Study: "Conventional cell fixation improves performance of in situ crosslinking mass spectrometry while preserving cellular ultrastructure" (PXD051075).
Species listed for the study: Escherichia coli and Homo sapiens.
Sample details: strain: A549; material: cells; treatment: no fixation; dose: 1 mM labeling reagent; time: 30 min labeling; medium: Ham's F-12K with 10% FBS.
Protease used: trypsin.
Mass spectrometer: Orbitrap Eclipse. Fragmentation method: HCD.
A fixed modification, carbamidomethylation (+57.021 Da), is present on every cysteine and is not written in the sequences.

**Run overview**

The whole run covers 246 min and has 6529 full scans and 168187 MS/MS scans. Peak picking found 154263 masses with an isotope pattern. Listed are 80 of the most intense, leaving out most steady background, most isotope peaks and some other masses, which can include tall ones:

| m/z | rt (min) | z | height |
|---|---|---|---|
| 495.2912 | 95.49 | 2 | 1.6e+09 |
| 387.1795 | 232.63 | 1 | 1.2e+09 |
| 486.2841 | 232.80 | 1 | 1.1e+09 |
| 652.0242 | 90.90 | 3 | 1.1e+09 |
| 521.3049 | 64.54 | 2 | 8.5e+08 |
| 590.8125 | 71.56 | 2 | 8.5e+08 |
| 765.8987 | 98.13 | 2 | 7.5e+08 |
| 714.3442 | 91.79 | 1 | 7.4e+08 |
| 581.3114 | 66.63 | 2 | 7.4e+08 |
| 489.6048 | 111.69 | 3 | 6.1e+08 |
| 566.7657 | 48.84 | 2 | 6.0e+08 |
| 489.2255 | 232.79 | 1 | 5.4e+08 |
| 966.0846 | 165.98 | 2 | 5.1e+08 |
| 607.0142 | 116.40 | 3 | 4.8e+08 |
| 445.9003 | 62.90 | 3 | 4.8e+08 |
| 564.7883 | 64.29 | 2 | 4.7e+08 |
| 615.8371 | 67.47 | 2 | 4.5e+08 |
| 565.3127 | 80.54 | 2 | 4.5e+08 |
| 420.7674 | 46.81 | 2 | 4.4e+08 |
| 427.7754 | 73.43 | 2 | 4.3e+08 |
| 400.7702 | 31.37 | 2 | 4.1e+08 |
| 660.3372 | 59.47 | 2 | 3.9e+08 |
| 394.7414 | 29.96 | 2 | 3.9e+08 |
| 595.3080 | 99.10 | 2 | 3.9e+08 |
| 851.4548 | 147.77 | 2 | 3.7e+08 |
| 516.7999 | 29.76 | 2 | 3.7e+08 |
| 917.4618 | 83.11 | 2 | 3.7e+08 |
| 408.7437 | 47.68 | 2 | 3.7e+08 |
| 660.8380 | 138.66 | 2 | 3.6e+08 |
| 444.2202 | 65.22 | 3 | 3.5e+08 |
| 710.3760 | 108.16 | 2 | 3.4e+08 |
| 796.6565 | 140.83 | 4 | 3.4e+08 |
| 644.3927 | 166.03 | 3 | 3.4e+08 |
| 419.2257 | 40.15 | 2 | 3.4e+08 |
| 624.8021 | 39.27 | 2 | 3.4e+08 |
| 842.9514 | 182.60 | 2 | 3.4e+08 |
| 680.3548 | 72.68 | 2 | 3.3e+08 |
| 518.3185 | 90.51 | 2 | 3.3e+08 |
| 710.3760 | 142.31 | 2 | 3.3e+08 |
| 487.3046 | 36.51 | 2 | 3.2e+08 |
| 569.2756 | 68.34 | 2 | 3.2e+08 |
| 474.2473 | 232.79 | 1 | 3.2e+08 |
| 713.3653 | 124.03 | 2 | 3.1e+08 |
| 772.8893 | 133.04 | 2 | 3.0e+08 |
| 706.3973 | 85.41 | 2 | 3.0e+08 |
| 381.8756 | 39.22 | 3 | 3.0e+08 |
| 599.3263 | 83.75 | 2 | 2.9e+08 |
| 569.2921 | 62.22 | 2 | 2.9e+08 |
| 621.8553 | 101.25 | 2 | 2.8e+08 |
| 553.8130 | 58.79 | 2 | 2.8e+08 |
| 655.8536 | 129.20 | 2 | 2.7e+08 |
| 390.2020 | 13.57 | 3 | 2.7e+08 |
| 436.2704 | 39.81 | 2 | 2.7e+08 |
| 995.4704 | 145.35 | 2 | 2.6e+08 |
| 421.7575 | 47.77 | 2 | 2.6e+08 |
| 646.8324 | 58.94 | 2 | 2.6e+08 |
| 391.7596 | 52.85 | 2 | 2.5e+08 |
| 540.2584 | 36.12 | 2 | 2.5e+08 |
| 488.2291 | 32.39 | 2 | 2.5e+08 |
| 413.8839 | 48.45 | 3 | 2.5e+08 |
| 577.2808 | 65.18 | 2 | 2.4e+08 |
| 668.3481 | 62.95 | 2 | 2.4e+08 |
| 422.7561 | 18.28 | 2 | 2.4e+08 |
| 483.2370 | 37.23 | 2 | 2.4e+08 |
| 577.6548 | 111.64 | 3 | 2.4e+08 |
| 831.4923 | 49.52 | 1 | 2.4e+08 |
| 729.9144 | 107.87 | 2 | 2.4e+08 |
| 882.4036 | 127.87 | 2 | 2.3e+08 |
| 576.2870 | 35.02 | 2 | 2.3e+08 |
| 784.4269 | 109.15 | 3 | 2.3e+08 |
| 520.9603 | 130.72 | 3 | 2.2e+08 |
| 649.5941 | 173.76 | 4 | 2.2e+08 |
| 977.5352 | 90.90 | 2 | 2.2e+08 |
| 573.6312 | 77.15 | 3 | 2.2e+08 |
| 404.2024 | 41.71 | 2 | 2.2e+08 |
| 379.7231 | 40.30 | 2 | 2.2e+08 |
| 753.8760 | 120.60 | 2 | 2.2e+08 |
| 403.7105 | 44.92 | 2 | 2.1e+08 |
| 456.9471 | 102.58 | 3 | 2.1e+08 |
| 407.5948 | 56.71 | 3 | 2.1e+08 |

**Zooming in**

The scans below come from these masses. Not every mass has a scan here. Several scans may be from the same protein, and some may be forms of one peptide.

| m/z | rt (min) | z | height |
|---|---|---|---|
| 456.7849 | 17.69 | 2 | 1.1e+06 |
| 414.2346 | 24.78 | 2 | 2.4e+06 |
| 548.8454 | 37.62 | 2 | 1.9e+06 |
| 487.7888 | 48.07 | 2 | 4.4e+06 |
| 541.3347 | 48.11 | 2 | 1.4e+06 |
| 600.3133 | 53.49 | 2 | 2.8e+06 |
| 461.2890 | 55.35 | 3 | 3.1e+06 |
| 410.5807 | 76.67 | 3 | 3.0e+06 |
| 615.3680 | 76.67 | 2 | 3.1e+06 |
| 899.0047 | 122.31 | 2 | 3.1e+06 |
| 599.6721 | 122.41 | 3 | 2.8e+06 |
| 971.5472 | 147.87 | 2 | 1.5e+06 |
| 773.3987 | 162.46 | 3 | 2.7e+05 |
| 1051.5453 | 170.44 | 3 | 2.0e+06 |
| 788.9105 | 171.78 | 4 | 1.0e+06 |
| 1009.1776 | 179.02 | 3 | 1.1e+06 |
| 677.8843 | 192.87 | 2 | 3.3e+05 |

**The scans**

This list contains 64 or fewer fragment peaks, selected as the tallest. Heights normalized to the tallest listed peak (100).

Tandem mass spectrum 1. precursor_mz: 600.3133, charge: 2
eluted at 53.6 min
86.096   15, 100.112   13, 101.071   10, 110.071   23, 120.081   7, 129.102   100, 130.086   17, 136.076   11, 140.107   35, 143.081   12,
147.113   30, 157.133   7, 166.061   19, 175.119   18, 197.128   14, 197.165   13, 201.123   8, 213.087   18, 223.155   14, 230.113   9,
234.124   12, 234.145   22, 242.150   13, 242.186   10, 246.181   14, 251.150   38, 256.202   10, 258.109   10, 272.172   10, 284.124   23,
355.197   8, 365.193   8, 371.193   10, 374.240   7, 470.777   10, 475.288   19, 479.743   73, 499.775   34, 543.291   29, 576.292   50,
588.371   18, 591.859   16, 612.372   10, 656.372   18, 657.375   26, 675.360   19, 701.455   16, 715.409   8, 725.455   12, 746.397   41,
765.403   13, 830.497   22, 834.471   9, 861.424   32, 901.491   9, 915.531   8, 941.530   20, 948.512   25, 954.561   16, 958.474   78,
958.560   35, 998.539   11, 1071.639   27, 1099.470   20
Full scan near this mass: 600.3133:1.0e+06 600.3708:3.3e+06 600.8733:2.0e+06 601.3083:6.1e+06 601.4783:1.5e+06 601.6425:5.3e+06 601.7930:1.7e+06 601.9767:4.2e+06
Assignments: b2 (143.081), y1 (175.119), b3 (242.150), PDA internal (284.124), y6-NH3^2 (365.193), y8^2 (479.743), y4 (576.292), y5 (675.360), y6 (746.397), y7 (861.424), y8 (958.474)
Match: AAVPDAVGK[Propionyl]CR, probable
From: Sodium/potassium-transporting ATPase subunit alpha-1 (ATP1A1, P05023) (or a close relative)

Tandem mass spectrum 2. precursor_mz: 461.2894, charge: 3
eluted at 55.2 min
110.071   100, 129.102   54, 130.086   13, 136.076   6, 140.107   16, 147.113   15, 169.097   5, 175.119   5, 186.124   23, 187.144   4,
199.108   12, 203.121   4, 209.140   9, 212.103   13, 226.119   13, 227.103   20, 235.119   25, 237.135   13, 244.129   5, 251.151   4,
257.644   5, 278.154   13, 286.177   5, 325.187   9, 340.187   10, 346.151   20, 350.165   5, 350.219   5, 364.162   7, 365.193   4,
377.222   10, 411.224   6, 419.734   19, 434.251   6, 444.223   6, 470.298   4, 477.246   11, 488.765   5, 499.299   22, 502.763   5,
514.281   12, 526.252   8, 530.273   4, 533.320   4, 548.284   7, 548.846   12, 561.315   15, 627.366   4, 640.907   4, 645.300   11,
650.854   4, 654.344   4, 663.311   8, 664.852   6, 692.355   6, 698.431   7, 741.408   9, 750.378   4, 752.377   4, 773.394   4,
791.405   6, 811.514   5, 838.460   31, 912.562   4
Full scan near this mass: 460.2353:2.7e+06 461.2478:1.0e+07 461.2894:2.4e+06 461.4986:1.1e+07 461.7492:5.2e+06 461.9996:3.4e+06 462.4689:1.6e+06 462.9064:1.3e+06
Assignments: y1 (175.119), b2 (286.177), b3 (470.298), y4 (499.299), y9^2 (548.846), y10^2 (640.907), y6 (698.431), y7 (811.514), y8 (912.562)
Match: TK[Propionyl]K[Propionyl]TLAKPNIR, possible
From: Trifunctional enzyme subunit beta, mitochondrial (HADHB, P55084), if the peptide is right

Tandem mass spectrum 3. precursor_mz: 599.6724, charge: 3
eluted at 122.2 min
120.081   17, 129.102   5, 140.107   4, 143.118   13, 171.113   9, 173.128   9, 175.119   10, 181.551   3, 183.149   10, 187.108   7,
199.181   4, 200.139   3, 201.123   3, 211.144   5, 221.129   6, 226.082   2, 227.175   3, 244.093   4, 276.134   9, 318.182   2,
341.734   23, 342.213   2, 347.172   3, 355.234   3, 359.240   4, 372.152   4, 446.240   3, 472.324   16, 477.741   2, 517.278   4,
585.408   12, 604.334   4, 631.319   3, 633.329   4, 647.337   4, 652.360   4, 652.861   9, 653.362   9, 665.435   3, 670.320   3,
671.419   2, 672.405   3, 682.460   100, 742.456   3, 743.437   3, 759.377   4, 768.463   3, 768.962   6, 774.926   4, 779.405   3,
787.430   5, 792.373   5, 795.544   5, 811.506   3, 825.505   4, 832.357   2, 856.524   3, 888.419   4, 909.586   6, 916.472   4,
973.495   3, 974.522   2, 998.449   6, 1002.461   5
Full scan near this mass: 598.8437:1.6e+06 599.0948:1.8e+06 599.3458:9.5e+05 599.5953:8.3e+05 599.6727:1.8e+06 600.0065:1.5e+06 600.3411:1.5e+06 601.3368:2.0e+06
Assignments: immonium F (120.081), a2 (143.118), b2 (171.113), y1 (175.119), LP-CO internal (183.149), IL-CO internal (199.181), LP internal (211.144), EN-H2O internal (226.082), IL internal (227.175), EN internal (244.093), FQ internal (276.134), b3 (318.182), y5^2 (341.734), y2-NH3 (342.213), FQA internal (347.172), y2 (359.240), NQE internal (372.152), b4 (446.240), y3 (472.324), b5 (517.278), y4 (585.408), b6 (631.319), y5-NH3 (665.435), y5 (682.460), b7 (759.377), y6 (795.544), b8 (888.419), y7 (909.586), b9 (1002.461)
Match: AVFQANQENLPILK[Propionyl]R, probable
From: Sodium/potassium-transporting ATPase subunit alpha-1 (ATP1A1, P05023)

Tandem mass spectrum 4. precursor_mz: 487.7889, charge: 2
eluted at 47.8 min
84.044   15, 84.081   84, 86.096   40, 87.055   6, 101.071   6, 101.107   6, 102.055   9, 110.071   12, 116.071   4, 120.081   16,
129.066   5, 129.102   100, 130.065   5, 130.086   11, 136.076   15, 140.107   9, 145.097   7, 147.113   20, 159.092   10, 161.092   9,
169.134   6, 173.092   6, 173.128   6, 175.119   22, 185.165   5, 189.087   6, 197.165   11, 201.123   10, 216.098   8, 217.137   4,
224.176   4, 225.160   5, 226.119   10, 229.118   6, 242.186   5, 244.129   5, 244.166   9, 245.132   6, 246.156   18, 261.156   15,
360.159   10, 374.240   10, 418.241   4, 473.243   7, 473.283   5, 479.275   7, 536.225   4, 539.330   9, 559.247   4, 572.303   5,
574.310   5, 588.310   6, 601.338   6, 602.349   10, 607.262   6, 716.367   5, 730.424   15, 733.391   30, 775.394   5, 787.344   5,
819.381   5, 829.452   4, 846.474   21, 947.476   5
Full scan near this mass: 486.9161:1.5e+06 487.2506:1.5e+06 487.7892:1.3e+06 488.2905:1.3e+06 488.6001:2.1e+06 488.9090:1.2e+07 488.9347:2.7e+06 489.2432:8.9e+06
Assignments: immonium K-NH3 (84.081), immonium L/I (86.096), immonium N (87.055), a1 (101.107), y1-H2O (129.102), y1-NH3 (130.086), y1 (147.113), b2-H2O (224.176), b2-NH3 (225.160), b2 (242.186), y2-NH3 (244.129), y2 (261.156), MLD internal (360.159), y3 (374.240), LMLD internal (473.243), p-NH3^2 (479.275), b5 (601.338), y5 (602.349), y6-NH3 (716.367), y6 (733.391), y7-NH3 (829.452), y7 (846.474)
Match: KLMLDLNK, confident
From: Trifunctional enzyme subunit beta, mitochondrial (HADHB, P55084)

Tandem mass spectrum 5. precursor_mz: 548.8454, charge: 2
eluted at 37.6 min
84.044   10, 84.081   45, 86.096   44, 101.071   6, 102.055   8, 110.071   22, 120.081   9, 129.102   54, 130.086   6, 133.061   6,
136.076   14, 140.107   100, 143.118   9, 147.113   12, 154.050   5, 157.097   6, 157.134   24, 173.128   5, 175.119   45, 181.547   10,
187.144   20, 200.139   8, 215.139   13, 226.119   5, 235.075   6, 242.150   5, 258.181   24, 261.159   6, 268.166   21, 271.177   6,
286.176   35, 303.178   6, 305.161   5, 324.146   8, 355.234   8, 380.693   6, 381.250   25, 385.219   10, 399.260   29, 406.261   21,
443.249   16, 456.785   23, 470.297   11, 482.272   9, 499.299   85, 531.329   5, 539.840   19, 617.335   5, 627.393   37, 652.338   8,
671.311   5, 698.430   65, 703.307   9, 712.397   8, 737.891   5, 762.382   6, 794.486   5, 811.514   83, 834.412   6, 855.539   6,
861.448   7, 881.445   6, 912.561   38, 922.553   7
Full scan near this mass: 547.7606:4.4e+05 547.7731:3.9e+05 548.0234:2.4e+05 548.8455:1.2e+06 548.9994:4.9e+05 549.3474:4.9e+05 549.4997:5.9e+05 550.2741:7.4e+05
Assignments: immonium K-NH3 (84.081), immonium L/I (86.096), a1 (157.134), y1 (175.119), TL-CO internal (187.144), AK internal (200.139), TL internal (215.139), a2 (258.181), b2-H2O (268.166), y2-NH3 (271.177), b2 (286.176), b3-H2O (381.250), y3-NH3 (385.219), b3 (399.260), y7^2 (406.261), y8^2 (456.785), b4 (470.297), y4-NH3 (482.272), y4 (499.299), p-H2O^2 (539.840), y5 (627.393), y6 (698.430), y7-NH3 (794.486), y7 (811.514), y8 (912.561)
Match: K[Propionyl]TLAKPNIR, probable
From: Trifunctional enzyme subunit beta, mitochondrial (HADHB, P55084)

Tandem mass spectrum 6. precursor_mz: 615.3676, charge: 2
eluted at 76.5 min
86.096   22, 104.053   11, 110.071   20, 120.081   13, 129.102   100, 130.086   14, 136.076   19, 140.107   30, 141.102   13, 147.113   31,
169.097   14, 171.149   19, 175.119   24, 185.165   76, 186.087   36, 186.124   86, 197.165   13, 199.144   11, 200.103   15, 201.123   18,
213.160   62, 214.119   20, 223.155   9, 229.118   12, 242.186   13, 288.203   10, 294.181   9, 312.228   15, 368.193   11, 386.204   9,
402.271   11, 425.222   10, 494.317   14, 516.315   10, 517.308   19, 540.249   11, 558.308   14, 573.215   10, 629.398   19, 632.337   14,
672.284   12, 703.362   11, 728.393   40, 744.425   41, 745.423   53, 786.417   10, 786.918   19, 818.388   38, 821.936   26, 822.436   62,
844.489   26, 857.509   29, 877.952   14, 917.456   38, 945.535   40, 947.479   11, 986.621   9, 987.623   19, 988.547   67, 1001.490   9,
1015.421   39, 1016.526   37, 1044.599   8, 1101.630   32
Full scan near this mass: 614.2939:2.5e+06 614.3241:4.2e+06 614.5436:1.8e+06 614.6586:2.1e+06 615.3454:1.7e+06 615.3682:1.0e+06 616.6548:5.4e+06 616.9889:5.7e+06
Compared with scan 4, this peptide measures about 255.16 Da heavier. Recurring here: that scan's b2 and y1. Moved by the same mass: scan 4's y2 to 516.315 (y4 here), y3 to 629.398 (y5 here), y5 to 857.509 (y7 here), y6 to 988.547 (y8 here), y7 to 1101.630 (y9 here).
Assignments: immonium L/I (86.096), immonium M (104.053), y1-H2O (129.102), y1-NH3 (130.086), y1 (147.113), y2-NH3 (201.123), b2 (242.186), y3 (402.271), y4 (516.315), y5 (629.398), y6 (744.425), y7 (857.509), y8 (988.547), y9 (1101.630)
Match: KLMLDLNK[Propionyl]AK, probable
From: Trifunctional enzyme subunit beta, mitochondrial (HADHB, P55084)

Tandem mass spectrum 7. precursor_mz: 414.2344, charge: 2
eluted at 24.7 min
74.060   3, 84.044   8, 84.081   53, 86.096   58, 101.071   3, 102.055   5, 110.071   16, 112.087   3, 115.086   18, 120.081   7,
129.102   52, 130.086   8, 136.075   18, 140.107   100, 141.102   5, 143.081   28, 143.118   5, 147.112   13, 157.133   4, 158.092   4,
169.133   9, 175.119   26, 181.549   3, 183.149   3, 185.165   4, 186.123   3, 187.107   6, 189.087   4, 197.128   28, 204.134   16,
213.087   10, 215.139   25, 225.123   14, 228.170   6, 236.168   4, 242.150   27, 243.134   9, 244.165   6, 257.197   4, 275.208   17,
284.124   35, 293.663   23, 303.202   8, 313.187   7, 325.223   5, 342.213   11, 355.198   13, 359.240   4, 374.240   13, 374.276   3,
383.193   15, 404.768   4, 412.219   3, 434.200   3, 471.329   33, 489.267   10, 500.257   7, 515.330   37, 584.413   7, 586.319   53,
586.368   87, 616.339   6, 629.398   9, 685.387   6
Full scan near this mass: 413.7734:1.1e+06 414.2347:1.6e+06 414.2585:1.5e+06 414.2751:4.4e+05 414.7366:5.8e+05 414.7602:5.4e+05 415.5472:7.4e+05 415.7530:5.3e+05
Against scan 1, this peptide measures about 372.16 Da lighter. The peaks in common include that scan's b2 and b3. Shifted by that mass: scan 1's y4 to 204.134 (y2 here), y5 to 303.202 (y3 here), y6 to 374.240 (y4 here), y7 to 489.267 (y5 here), y8 to 586.319 (y6 here).
Assignments: immonium K-NH3 (84.081), a2 (115.086), y1-H2O (129.102), y1-NH3 (130.086), b2 (143.081), y1 (147.112), y2-H2O (186.123), y2-NH3 (187.107), y2 (204.134), b3 (242.150), PDA internal (284.124), y6^2 (293.663), y3 (303.202), y4 (374.240), AVPD internal (383.193), y5 (489.267), y6 (586.319), y7 (685.387)
Match: AAVPDAVGK, confident
From: Sodium/potassium-transporting ATPase subunit alpha-1 (ATP1A1, P05023) (or a close relative)

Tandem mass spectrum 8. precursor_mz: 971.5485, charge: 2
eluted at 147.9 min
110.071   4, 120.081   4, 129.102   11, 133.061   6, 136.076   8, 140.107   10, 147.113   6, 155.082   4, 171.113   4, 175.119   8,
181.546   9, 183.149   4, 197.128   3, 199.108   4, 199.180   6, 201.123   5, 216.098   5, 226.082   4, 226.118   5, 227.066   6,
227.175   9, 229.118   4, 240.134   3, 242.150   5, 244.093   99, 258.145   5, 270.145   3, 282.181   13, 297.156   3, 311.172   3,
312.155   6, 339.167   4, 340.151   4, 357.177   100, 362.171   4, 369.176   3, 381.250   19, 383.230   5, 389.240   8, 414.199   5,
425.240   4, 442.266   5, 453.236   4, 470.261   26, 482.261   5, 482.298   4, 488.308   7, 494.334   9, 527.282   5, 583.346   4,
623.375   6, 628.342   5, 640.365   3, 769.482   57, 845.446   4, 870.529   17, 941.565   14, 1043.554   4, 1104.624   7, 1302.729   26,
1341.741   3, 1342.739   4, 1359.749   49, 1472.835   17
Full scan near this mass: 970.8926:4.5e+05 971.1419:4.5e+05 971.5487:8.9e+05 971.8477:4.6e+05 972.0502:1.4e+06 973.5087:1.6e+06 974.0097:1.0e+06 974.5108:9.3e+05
Assignments: y1-H2O (129.102), immonium Y (136.076), y1 (147.113), GP internal (155.082), LG internal (171.113), PT internal (199.108), LL-CO internal (199.180), a2 (216.098), b2-H2O (226.082), b2-NH3 (227.066), LL internal (227.175), QL internal (242.150), b2 (244.093), y2-H2O (258.145), ATP internal (270.145), PK[Propionyl] internal (282.181), b3-H2O (339.167), b3-NH3 (340.151), b3 (357.177), PTY internal (362.171), PK[Propionyl]V internal (381.250), TPK[Propionyl] internal (383.230), y3 (389.240), a4 (442.266), b4-NH3 (453.236), b4 (470.261), TPK[Propionyl]V internal (482.298), y4 (488.308), PK[Propionyl]VL internal (494.334), b5 (583.346), PK[Propionyl]VLE internal (623.375), b6 (640.365), y6 (769.482), y7 (870.529), y8 (941.565), y9 (1104.624), y11 (1302.729), y12-H2O (1341.741), y12-H2O isotope (1342.739), y12 (1359.749), y13 (1472.835)
Match: DQLLLGPTYATPK[Propionyl]VLEK, probable
From: Trifunctional enzyme subunit beta, mitochondrial (HADHB, P55084)

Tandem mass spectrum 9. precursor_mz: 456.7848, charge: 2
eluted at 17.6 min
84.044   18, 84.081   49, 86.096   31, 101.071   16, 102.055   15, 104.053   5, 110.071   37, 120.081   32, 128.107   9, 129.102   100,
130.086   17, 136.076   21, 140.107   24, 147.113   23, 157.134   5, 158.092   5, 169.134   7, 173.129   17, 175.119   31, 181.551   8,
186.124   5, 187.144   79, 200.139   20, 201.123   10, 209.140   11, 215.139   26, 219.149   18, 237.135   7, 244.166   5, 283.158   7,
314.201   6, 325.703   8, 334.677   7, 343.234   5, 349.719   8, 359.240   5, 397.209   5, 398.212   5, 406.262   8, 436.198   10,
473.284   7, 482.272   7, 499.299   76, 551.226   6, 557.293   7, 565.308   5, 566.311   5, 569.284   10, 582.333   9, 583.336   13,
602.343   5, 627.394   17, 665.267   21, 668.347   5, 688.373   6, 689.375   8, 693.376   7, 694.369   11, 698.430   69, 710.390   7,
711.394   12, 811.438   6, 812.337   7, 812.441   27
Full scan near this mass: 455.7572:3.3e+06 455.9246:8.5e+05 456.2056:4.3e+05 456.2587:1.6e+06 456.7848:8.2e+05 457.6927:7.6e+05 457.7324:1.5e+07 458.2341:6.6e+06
Relative to scan 5, the neutral mass is about 184.12 Da lighter. The peaks in common include scan 5's y1, y4, y5, y6 and y7^2. Moved by the same mass: scan 5's b3 to 215.139 (b2 here).
Assignments: immonium K-NH3 (84.081), immonium L/I (86.096), y1-NH3 (158.092), y1 (175.119), a2 (187.144), b2 (215.139), y5^2 (314.201), y6^2 (349.719), y7^2 (406.262), y4-NH3 (482.272), y4 (499.299), y5 (627.394), y6 (698.430)
Match: TLAKPNIR, confident
From: Trifunctional enzyme subunit beta, mitochondrial (HADHB, P55084)

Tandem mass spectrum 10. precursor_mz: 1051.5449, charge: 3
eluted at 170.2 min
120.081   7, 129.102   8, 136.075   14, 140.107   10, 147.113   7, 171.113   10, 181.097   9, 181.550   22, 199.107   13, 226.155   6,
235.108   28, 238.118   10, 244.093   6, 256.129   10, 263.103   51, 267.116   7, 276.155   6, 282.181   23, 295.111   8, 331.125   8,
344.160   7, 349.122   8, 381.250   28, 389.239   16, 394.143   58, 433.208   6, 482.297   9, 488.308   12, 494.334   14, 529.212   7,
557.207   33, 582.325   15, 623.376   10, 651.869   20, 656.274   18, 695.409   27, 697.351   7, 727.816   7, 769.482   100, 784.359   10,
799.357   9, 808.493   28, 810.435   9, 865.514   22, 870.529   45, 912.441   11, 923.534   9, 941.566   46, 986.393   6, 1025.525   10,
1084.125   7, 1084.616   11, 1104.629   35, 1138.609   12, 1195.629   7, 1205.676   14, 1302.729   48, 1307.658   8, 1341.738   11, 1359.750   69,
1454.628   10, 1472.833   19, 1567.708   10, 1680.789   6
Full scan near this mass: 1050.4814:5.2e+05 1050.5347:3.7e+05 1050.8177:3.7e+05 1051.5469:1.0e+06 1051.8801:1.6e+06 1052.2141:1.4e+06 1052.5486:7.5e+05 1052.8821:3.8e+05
Compared with scan 8, this peptide measures about 1210.53 Da heavier. The peaks in common include that scan's y4, y6, y7, y8, y9, y11, y12 and y13. Moved by the same mass: that scan's b2 to 1454.628 (b12 here), b3 to 1567.708 (b13 here), b4 to 1680.789 (b14 here).
Assignments: immonium F (120.081), y1-H2O (129.102), immonium Y (136.075), y1 (147.113), LG internal (171.113), PT-H2O internal (181.097), PT internal (199.107), PK internal (226.155), a2 (235.108), GPT-H2O internal (238.118), QD internal (244.093), GPT internal (256.129), b2 (263.103), MY-CO internal (267.116), y2 (276.155), PK[Propionyl] internal (282.181), MY internal (295.111), SQD internal (331.125), PK[Propionyl]V internal (381.250), y3 (389.239), b3 (394.143), PTYA internal (433.208), TPK[Propionyl]V internal (482.297), y4 (488.308), PK[Propionyl]VL internal (494.334), a4 (529.212), b4 (557.207), PKDQL internal (582.325), PK[Propionyl]VLE internal (623.376), y11^2 (651.869), b5 (656.274), PKDQLL internal (695.409), b12^2 (727.816), y6 (769.482), b13^2 (784.359), y7 (870.529), y8 (941.566), b8 (986.393), y19^2 (1084.125), y9 (1104.629), y10 (1205.676), y11 (1302.729), y12-H2O (1341.738), y12 (1359.750), b12 (1454.628), y13 (1472.833), b13 (1567.708), b14 (1680.789)
Match: DFMYVSQDPKDQLLLGPTYATPK[Propionyl]VLEK, probable
From: Trifunctional enzyme subunit beta, mitochondrial (HADHB, P55084)

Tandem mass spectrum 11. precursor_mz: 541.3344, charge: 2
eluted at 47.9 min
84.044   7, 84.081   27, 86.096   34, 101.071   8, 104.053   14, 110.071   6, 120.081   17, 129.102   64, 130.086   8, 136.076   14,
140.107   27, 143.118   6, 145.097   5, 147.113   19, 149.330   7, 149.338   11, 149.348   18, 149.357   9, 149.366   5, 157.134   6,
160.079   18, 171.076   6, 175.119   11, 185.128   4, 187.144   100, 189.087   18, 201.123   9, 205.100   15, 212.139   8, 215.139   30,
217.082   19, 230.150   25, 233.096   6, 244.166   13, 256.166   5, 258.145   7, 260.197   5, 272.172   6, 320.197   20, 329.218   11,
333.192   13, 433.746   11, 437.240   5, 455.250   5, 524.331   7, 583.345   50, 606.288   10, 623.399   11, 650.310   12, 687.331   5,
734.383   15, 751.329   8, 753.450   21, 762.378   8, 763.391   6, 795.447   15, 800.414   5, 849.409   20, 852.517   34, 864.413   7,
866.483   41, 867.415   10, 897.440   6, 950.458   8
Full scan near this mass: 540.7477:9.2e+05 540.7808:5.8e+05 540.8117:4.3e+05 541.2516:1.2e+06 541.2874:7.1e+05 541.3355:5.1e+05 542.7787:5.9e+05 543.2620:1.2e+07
Assignments: immonium E-H2O (84.044), immonium K-NH3 (84.081), immonium L/I (86.096), y1-H2O (129.102), y1-NH3 (130.086), y1 (147.113), b2-H2O (212.139), b2 (230.150), y2-H2O (258.145), b3 (329.218), PPLE internal (437.240), y5 (583.345), y7 (753.450), y8 (852.517)
Match: TKVGLPPLEK, probable
From: Trifunctional enzyme subunit beta, mitochondrial (HADHB, P55084)
Another precursor seems to contribute: TLAGDVHIVR/2 at m/z 540.81, with y1 (175.119), b2 (215.139), y4 (524.331), y5 (623.399), y7 (795.447), y8 (866.483)

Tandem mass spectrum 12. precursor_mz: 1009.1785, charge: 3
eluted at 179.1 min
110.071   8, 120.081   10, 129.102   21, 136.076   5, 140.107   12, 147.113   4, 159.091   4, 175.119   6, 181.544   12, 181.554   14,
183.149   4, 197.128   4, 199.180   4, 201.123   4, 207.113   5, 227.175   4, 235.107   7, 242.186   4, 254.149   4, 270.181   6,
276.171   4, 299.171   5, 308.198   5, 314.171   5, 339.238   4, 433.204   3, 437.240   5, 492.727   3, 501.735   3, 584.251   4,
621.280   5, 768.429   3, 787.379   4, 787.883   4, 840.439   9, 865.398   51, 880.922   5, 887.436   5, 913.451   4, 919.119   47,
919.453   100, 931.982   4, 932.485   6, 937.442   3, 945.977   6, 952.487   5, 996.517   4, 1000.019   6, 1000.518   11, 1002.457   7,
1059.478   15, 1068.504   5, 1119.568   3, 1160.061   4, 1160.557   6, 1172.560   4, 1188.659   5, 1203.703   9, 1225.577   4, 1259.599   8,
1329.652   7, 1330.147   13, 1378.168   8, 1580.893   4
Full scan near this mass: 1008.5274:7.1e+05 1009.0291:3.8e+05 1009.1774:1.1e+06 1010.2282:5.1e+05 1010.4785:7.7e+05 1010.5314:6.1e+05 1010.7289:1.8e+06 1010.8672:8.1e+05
Assignments: immonium H (110.071), immonium F (120.081), a2 (129.102), immonium W (159.091), y1 (175.119), a3 (242.186), b3 (270.181), LPP internal (308.198), y8^2 (433.204), PPLE internal (437.240), y9-H2O^2 (492.727), y9^2 (501.735), y6 (621.280), PPLEK[Propionyl]F internal (768.429), y16^2 (787.379), y16^2 isotope (787.883), y8 (865.398), y25^3 (919.119), y25^3 isotope (919.453), y18^2 (937.442), y9 (1002.457), y10 (1059.478), y21^2 (1160.061), y21^2 isotope (1160.557), y11 (1172.560), y12 (1259.599), y24^2 (1329.652), y24^2 isotope (1330.147), y25^2 (1378.168)
Match: VGLPPLEK[Propionyl]FNNWGGSLSLGHPFGATGCR as its M+1 isotope, possible
From: Trifunctional enzyme subunit beta, mitochondrial (HADHB, P55084), if the peptide is right

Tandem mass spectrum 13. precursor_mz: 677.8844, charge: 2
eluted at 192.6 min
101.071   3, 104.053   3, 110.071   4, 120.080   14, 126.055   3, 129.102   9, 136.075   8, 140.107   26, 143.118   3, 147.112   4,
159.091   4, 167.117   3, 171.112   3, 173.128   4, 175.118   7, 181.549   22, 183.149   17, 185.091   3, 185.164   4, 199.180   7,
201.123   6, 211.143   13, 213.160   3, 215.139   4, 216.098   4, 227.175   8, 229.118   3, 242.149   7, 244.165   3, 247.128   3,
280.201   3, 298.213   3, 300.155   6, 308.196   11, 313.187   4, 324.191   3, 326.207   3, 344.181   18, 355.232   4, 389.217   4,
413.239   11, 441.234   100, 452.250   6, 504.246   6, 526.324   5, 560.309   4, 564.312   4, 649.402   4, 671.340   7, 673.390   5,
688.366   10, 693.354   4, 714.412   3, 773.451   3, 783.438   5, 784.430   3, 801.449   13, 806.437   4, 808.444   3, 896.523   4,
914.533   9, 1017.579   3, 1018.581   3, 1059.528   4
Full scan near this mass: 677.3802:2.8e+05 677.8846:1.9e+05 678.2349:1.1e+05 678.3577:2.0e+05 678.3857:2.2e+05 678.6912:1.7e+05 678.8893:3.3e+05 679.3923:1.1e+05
Assignments: a1 (101.071), immonium F (120.080), LP-CO internal (183.149), LL-CO internal (199.180), LP internal (211.143), LL internal (227.175), y2-H2O (229.118), y2 (247.128), K[Propionyl]L internal (298.213), DK[Propionyl] internal (300.155), LPP internal (308.196), y3 (344.181), b3 (389.217), IDK[Propionyl] internal (413.239), y4 (441.234), b4 (504.246), IDK[Propionyl]L internal (526.324), FIDK[Propionyl] internal (560.309), b5-NH3 (671.340), b5 (688.366), a6 (773.451), b6-H2O (783.438), b6-NH3 (784.430), b6 (801.449), b7-H2O (896.523), b7 (914.533)
Match: QFIDK[Propionyl]LLPPID, probable
From: Acyl-protein thioesterase 1 (LYPLA1, O75608)

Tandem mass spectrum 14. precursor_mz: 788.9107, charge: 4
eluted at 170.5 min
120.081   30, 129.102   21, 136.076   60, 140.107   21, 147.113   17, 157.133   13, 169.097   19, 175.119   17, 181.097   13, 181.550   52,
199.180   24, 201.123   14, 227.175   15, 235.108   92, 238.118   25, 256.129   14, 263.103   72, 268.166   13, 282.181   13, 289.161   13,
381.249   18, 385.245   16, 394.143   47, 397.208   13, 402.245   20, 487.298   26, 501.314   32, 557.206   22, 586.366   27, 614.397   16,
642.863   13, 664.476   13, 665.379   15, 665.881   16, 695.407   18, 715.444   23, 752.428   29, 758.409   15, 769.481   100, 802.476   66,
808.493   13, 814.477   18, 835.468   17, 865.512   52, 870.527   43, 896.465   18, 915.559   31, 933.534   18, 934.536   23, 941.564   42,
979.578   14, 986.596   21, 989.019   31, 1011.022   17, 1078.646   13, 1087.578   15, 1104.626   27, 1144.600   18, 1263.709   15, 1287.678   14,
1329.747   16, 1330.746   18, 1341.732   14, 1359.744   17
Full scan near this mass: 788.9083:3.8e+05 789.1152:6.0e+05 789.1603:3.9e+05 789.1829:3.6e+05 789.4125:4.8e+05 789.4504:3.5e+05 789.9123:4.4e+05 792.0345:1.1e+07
Assignments: immonium F (120.081), y1-H2O (129.102), immonium Y (136.076), y1 (147.113), a2 (235.108), GPT-H2O internal (238.118), GPT internal (256.129), b2 (263.103), LGP internal (268.166), PK[Propionyl]V internal (381.249), y6^2 (385.245), b3 (394.143), b4 (557.206), y11-H2O^2 (642.863), PKDQLL internal (695.407), y6 (769.481), y7 (870.527), y8 (941.564), y9 (1104.626), y12-H2O (1341.732), y12 (1359.744)
Match: DFMYVSQDPKDQLLLGPTYATPK[Propionyl]VLEK, possible
From: Trifunctional enzyme subunit beta, mitochondrial (HADHB, P55084), if the peptide is right

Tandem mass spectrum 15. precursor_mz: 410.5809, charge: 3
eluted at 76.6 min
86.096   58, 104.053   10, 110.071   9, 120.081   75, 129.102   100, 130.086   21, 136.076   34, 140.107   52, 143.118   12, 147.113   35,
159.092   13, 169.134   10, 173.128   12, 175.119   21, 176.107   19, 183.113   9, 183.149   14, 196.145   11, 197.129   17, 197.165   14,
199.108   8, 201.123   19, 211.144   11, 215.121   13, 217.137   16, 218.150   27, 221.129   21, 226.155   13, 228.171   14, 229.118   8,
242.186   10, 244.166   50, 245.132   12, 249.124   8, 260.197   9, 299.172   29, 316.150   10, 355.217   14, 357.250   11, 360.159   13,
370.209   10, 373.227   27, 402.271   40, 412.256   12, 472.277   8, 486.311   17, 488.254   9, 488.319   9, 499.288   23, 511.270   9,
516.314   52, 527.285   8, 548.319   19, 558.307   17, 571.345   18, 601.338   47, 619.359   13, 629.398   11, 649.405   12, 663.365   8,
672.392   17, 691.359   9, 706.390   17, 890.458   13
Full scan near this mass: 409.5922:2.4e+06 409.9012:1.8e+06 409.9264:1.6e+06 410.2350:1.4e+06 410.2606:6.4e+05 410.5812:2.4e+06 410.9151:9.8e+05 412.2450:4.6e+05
The same neutral mass as scan 6, in a different charge state and at about the same time. The peaks in common include scan 6's b2, y1, y3, y4 and y5.
Assignments: immonium L/I (86.096), immonium M (104.053), y1-H2O (129.102), y1-NH3 (130.086), y1 (147.113), y2-NH3 (201.123), y2 (218.150), b2 (242.186), b3-H2O (355.217), MLD internal (360.159), NK[Propionyl]A internal (370.209), b3 (373.227), y3 (402.271), LNK[Propionyl] internal (412.256), b4 (486.311), y4-NH3 (499.288), y4 (516.314), DLNK[Propionyl] internal (527.285), b5 (601.338), y5 (629.398)
Match: KLMLDLNK[Propionyl]AK, probable
From: Trifunctional enzyme subunit beta, mitochondrial (HADHB, P55084)

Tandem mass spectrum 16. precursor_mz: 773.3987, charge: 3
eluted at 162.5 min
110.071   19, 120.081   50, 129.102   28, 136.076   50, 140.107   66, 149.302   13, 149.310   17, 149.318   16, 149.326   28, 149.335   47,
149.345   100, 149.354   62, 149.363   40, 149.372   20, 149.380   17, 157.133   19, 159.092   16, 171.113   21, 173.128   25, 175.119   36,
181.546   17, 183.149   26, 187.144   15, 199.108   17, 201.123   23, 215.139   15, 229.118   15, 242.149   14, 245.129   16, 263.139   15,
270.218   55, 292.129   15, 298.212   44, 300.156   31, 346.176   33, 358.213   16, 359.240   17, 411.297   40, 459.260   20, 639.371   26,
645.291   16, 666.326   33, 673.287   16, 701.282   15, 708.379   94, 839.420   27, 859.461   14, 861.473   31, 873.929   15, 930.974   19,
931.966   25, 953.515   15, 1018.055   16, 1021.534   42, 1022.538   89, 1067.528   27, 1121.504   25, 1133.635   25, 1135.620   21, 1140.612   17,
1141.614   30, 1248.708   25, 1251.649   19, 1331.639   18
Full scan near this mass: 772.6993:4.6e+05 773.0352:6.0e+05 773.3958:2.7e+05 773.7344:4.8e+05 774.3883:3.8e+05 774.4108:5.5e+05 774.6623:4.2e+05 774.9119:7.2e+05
Assignments: immonium H (110.071), immonium F (120.081), immonium Y (136.076), a2 (171.113), y1 (175.119), b2 (199.108), DLA internal (300.156), b3 (346.176), PFL internal (358.213), y3 (359.240), b4 (459.260), y6 (708.379), y7 (839.420), y15^2 (873.929)
Match: TPFLLSGTSYK[Propionyl]DLMPHDLAR, probable
From: Trifunctional enzyme subunit beta, mitochondrial (HADHB, P55084)

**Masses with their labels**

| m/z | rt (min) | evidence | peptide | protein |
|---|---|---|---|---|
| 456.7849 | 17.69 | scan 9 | TLAKPNIR | HADHB |
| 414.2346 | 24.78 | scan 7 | AAVPDAVGK | ATP1A1 (or a close relative) |
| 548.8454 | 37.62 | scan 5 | K[Propionyl]TLAKPNIR | HADHB |
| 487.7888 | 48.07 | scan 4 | KLMLDLNK | HADHB |
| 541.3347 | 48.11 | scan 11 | TKVGLPPLEK | HADHB |
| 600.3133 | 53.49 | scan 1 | AAVPDAVGK[Propionyl]CR | ATP1A1 (or a close relative) |
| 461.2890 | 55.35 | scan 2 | TK[Propionyl]K[Propionyl]TLAKPNIR (only a guess) | HADHB, if the peptide is right |
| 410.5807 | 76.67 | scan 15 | KLMLDLNK[Propionyl]AK | HADHB |
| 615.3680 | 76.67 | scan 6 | KLMLDLNK[Propionyl]AK | HADHB |
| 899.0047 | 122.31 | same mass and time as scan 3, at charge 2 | AVFQANQENLPILK[Propionyl]R | ATP1A1 |
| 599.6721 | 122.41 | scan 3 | AVFQANQENLPILK[Propionyl]R | ATP1A1 |
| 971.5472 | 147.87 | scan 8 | DQLLLGPTYATPK[Propionyl]VLEK | HADHB |
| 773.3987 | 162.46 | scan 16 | TPFLLSGTSYK[Propionyl]DLMPHDLAR | HADHB |
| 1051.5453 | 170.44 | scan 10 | DFMYVSQDPKDQLLLGPTYATPK[Propionyl]VLEK | HADHB |
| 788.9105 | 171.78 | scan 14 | DFMYVSQDPKDQLLLGPTYATPK[Propionyl]VLEK (only a guess) | HADHB, if the peptide is right |
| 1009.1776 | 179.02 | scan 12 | VGLPPLEK[Propionyl]FNNWGGSLSLGHPFGATGCR as its M+1 isotope (only a guess) | HADHB, if the peptide is right |
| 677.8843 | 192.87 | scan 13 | QFIDK[Propionyl]LLPPID | LYPLA1 |

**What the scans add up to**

- Scans 1, 3 and 7: 3 peptides of Sodium/potassium-transporting ATPase subunit alpha-1 (ATP1A1, P05023). These scans cover residues 431-445 and 597-607 of its 1023 residues. 2 of the peptides could also come from a close relative.
- Scans 4, 5, 6, 8, 9, 10, 11, 15 and 16: 8 peptides of Trifunctional enzyme subunit beta, mitochondrial (HADHB, P55084). These scans cover residues 44-52, 62-81, 181-190, 339-365 and 407-416 of its 474 residues. Scans 2, 12 and 14 may belong here too.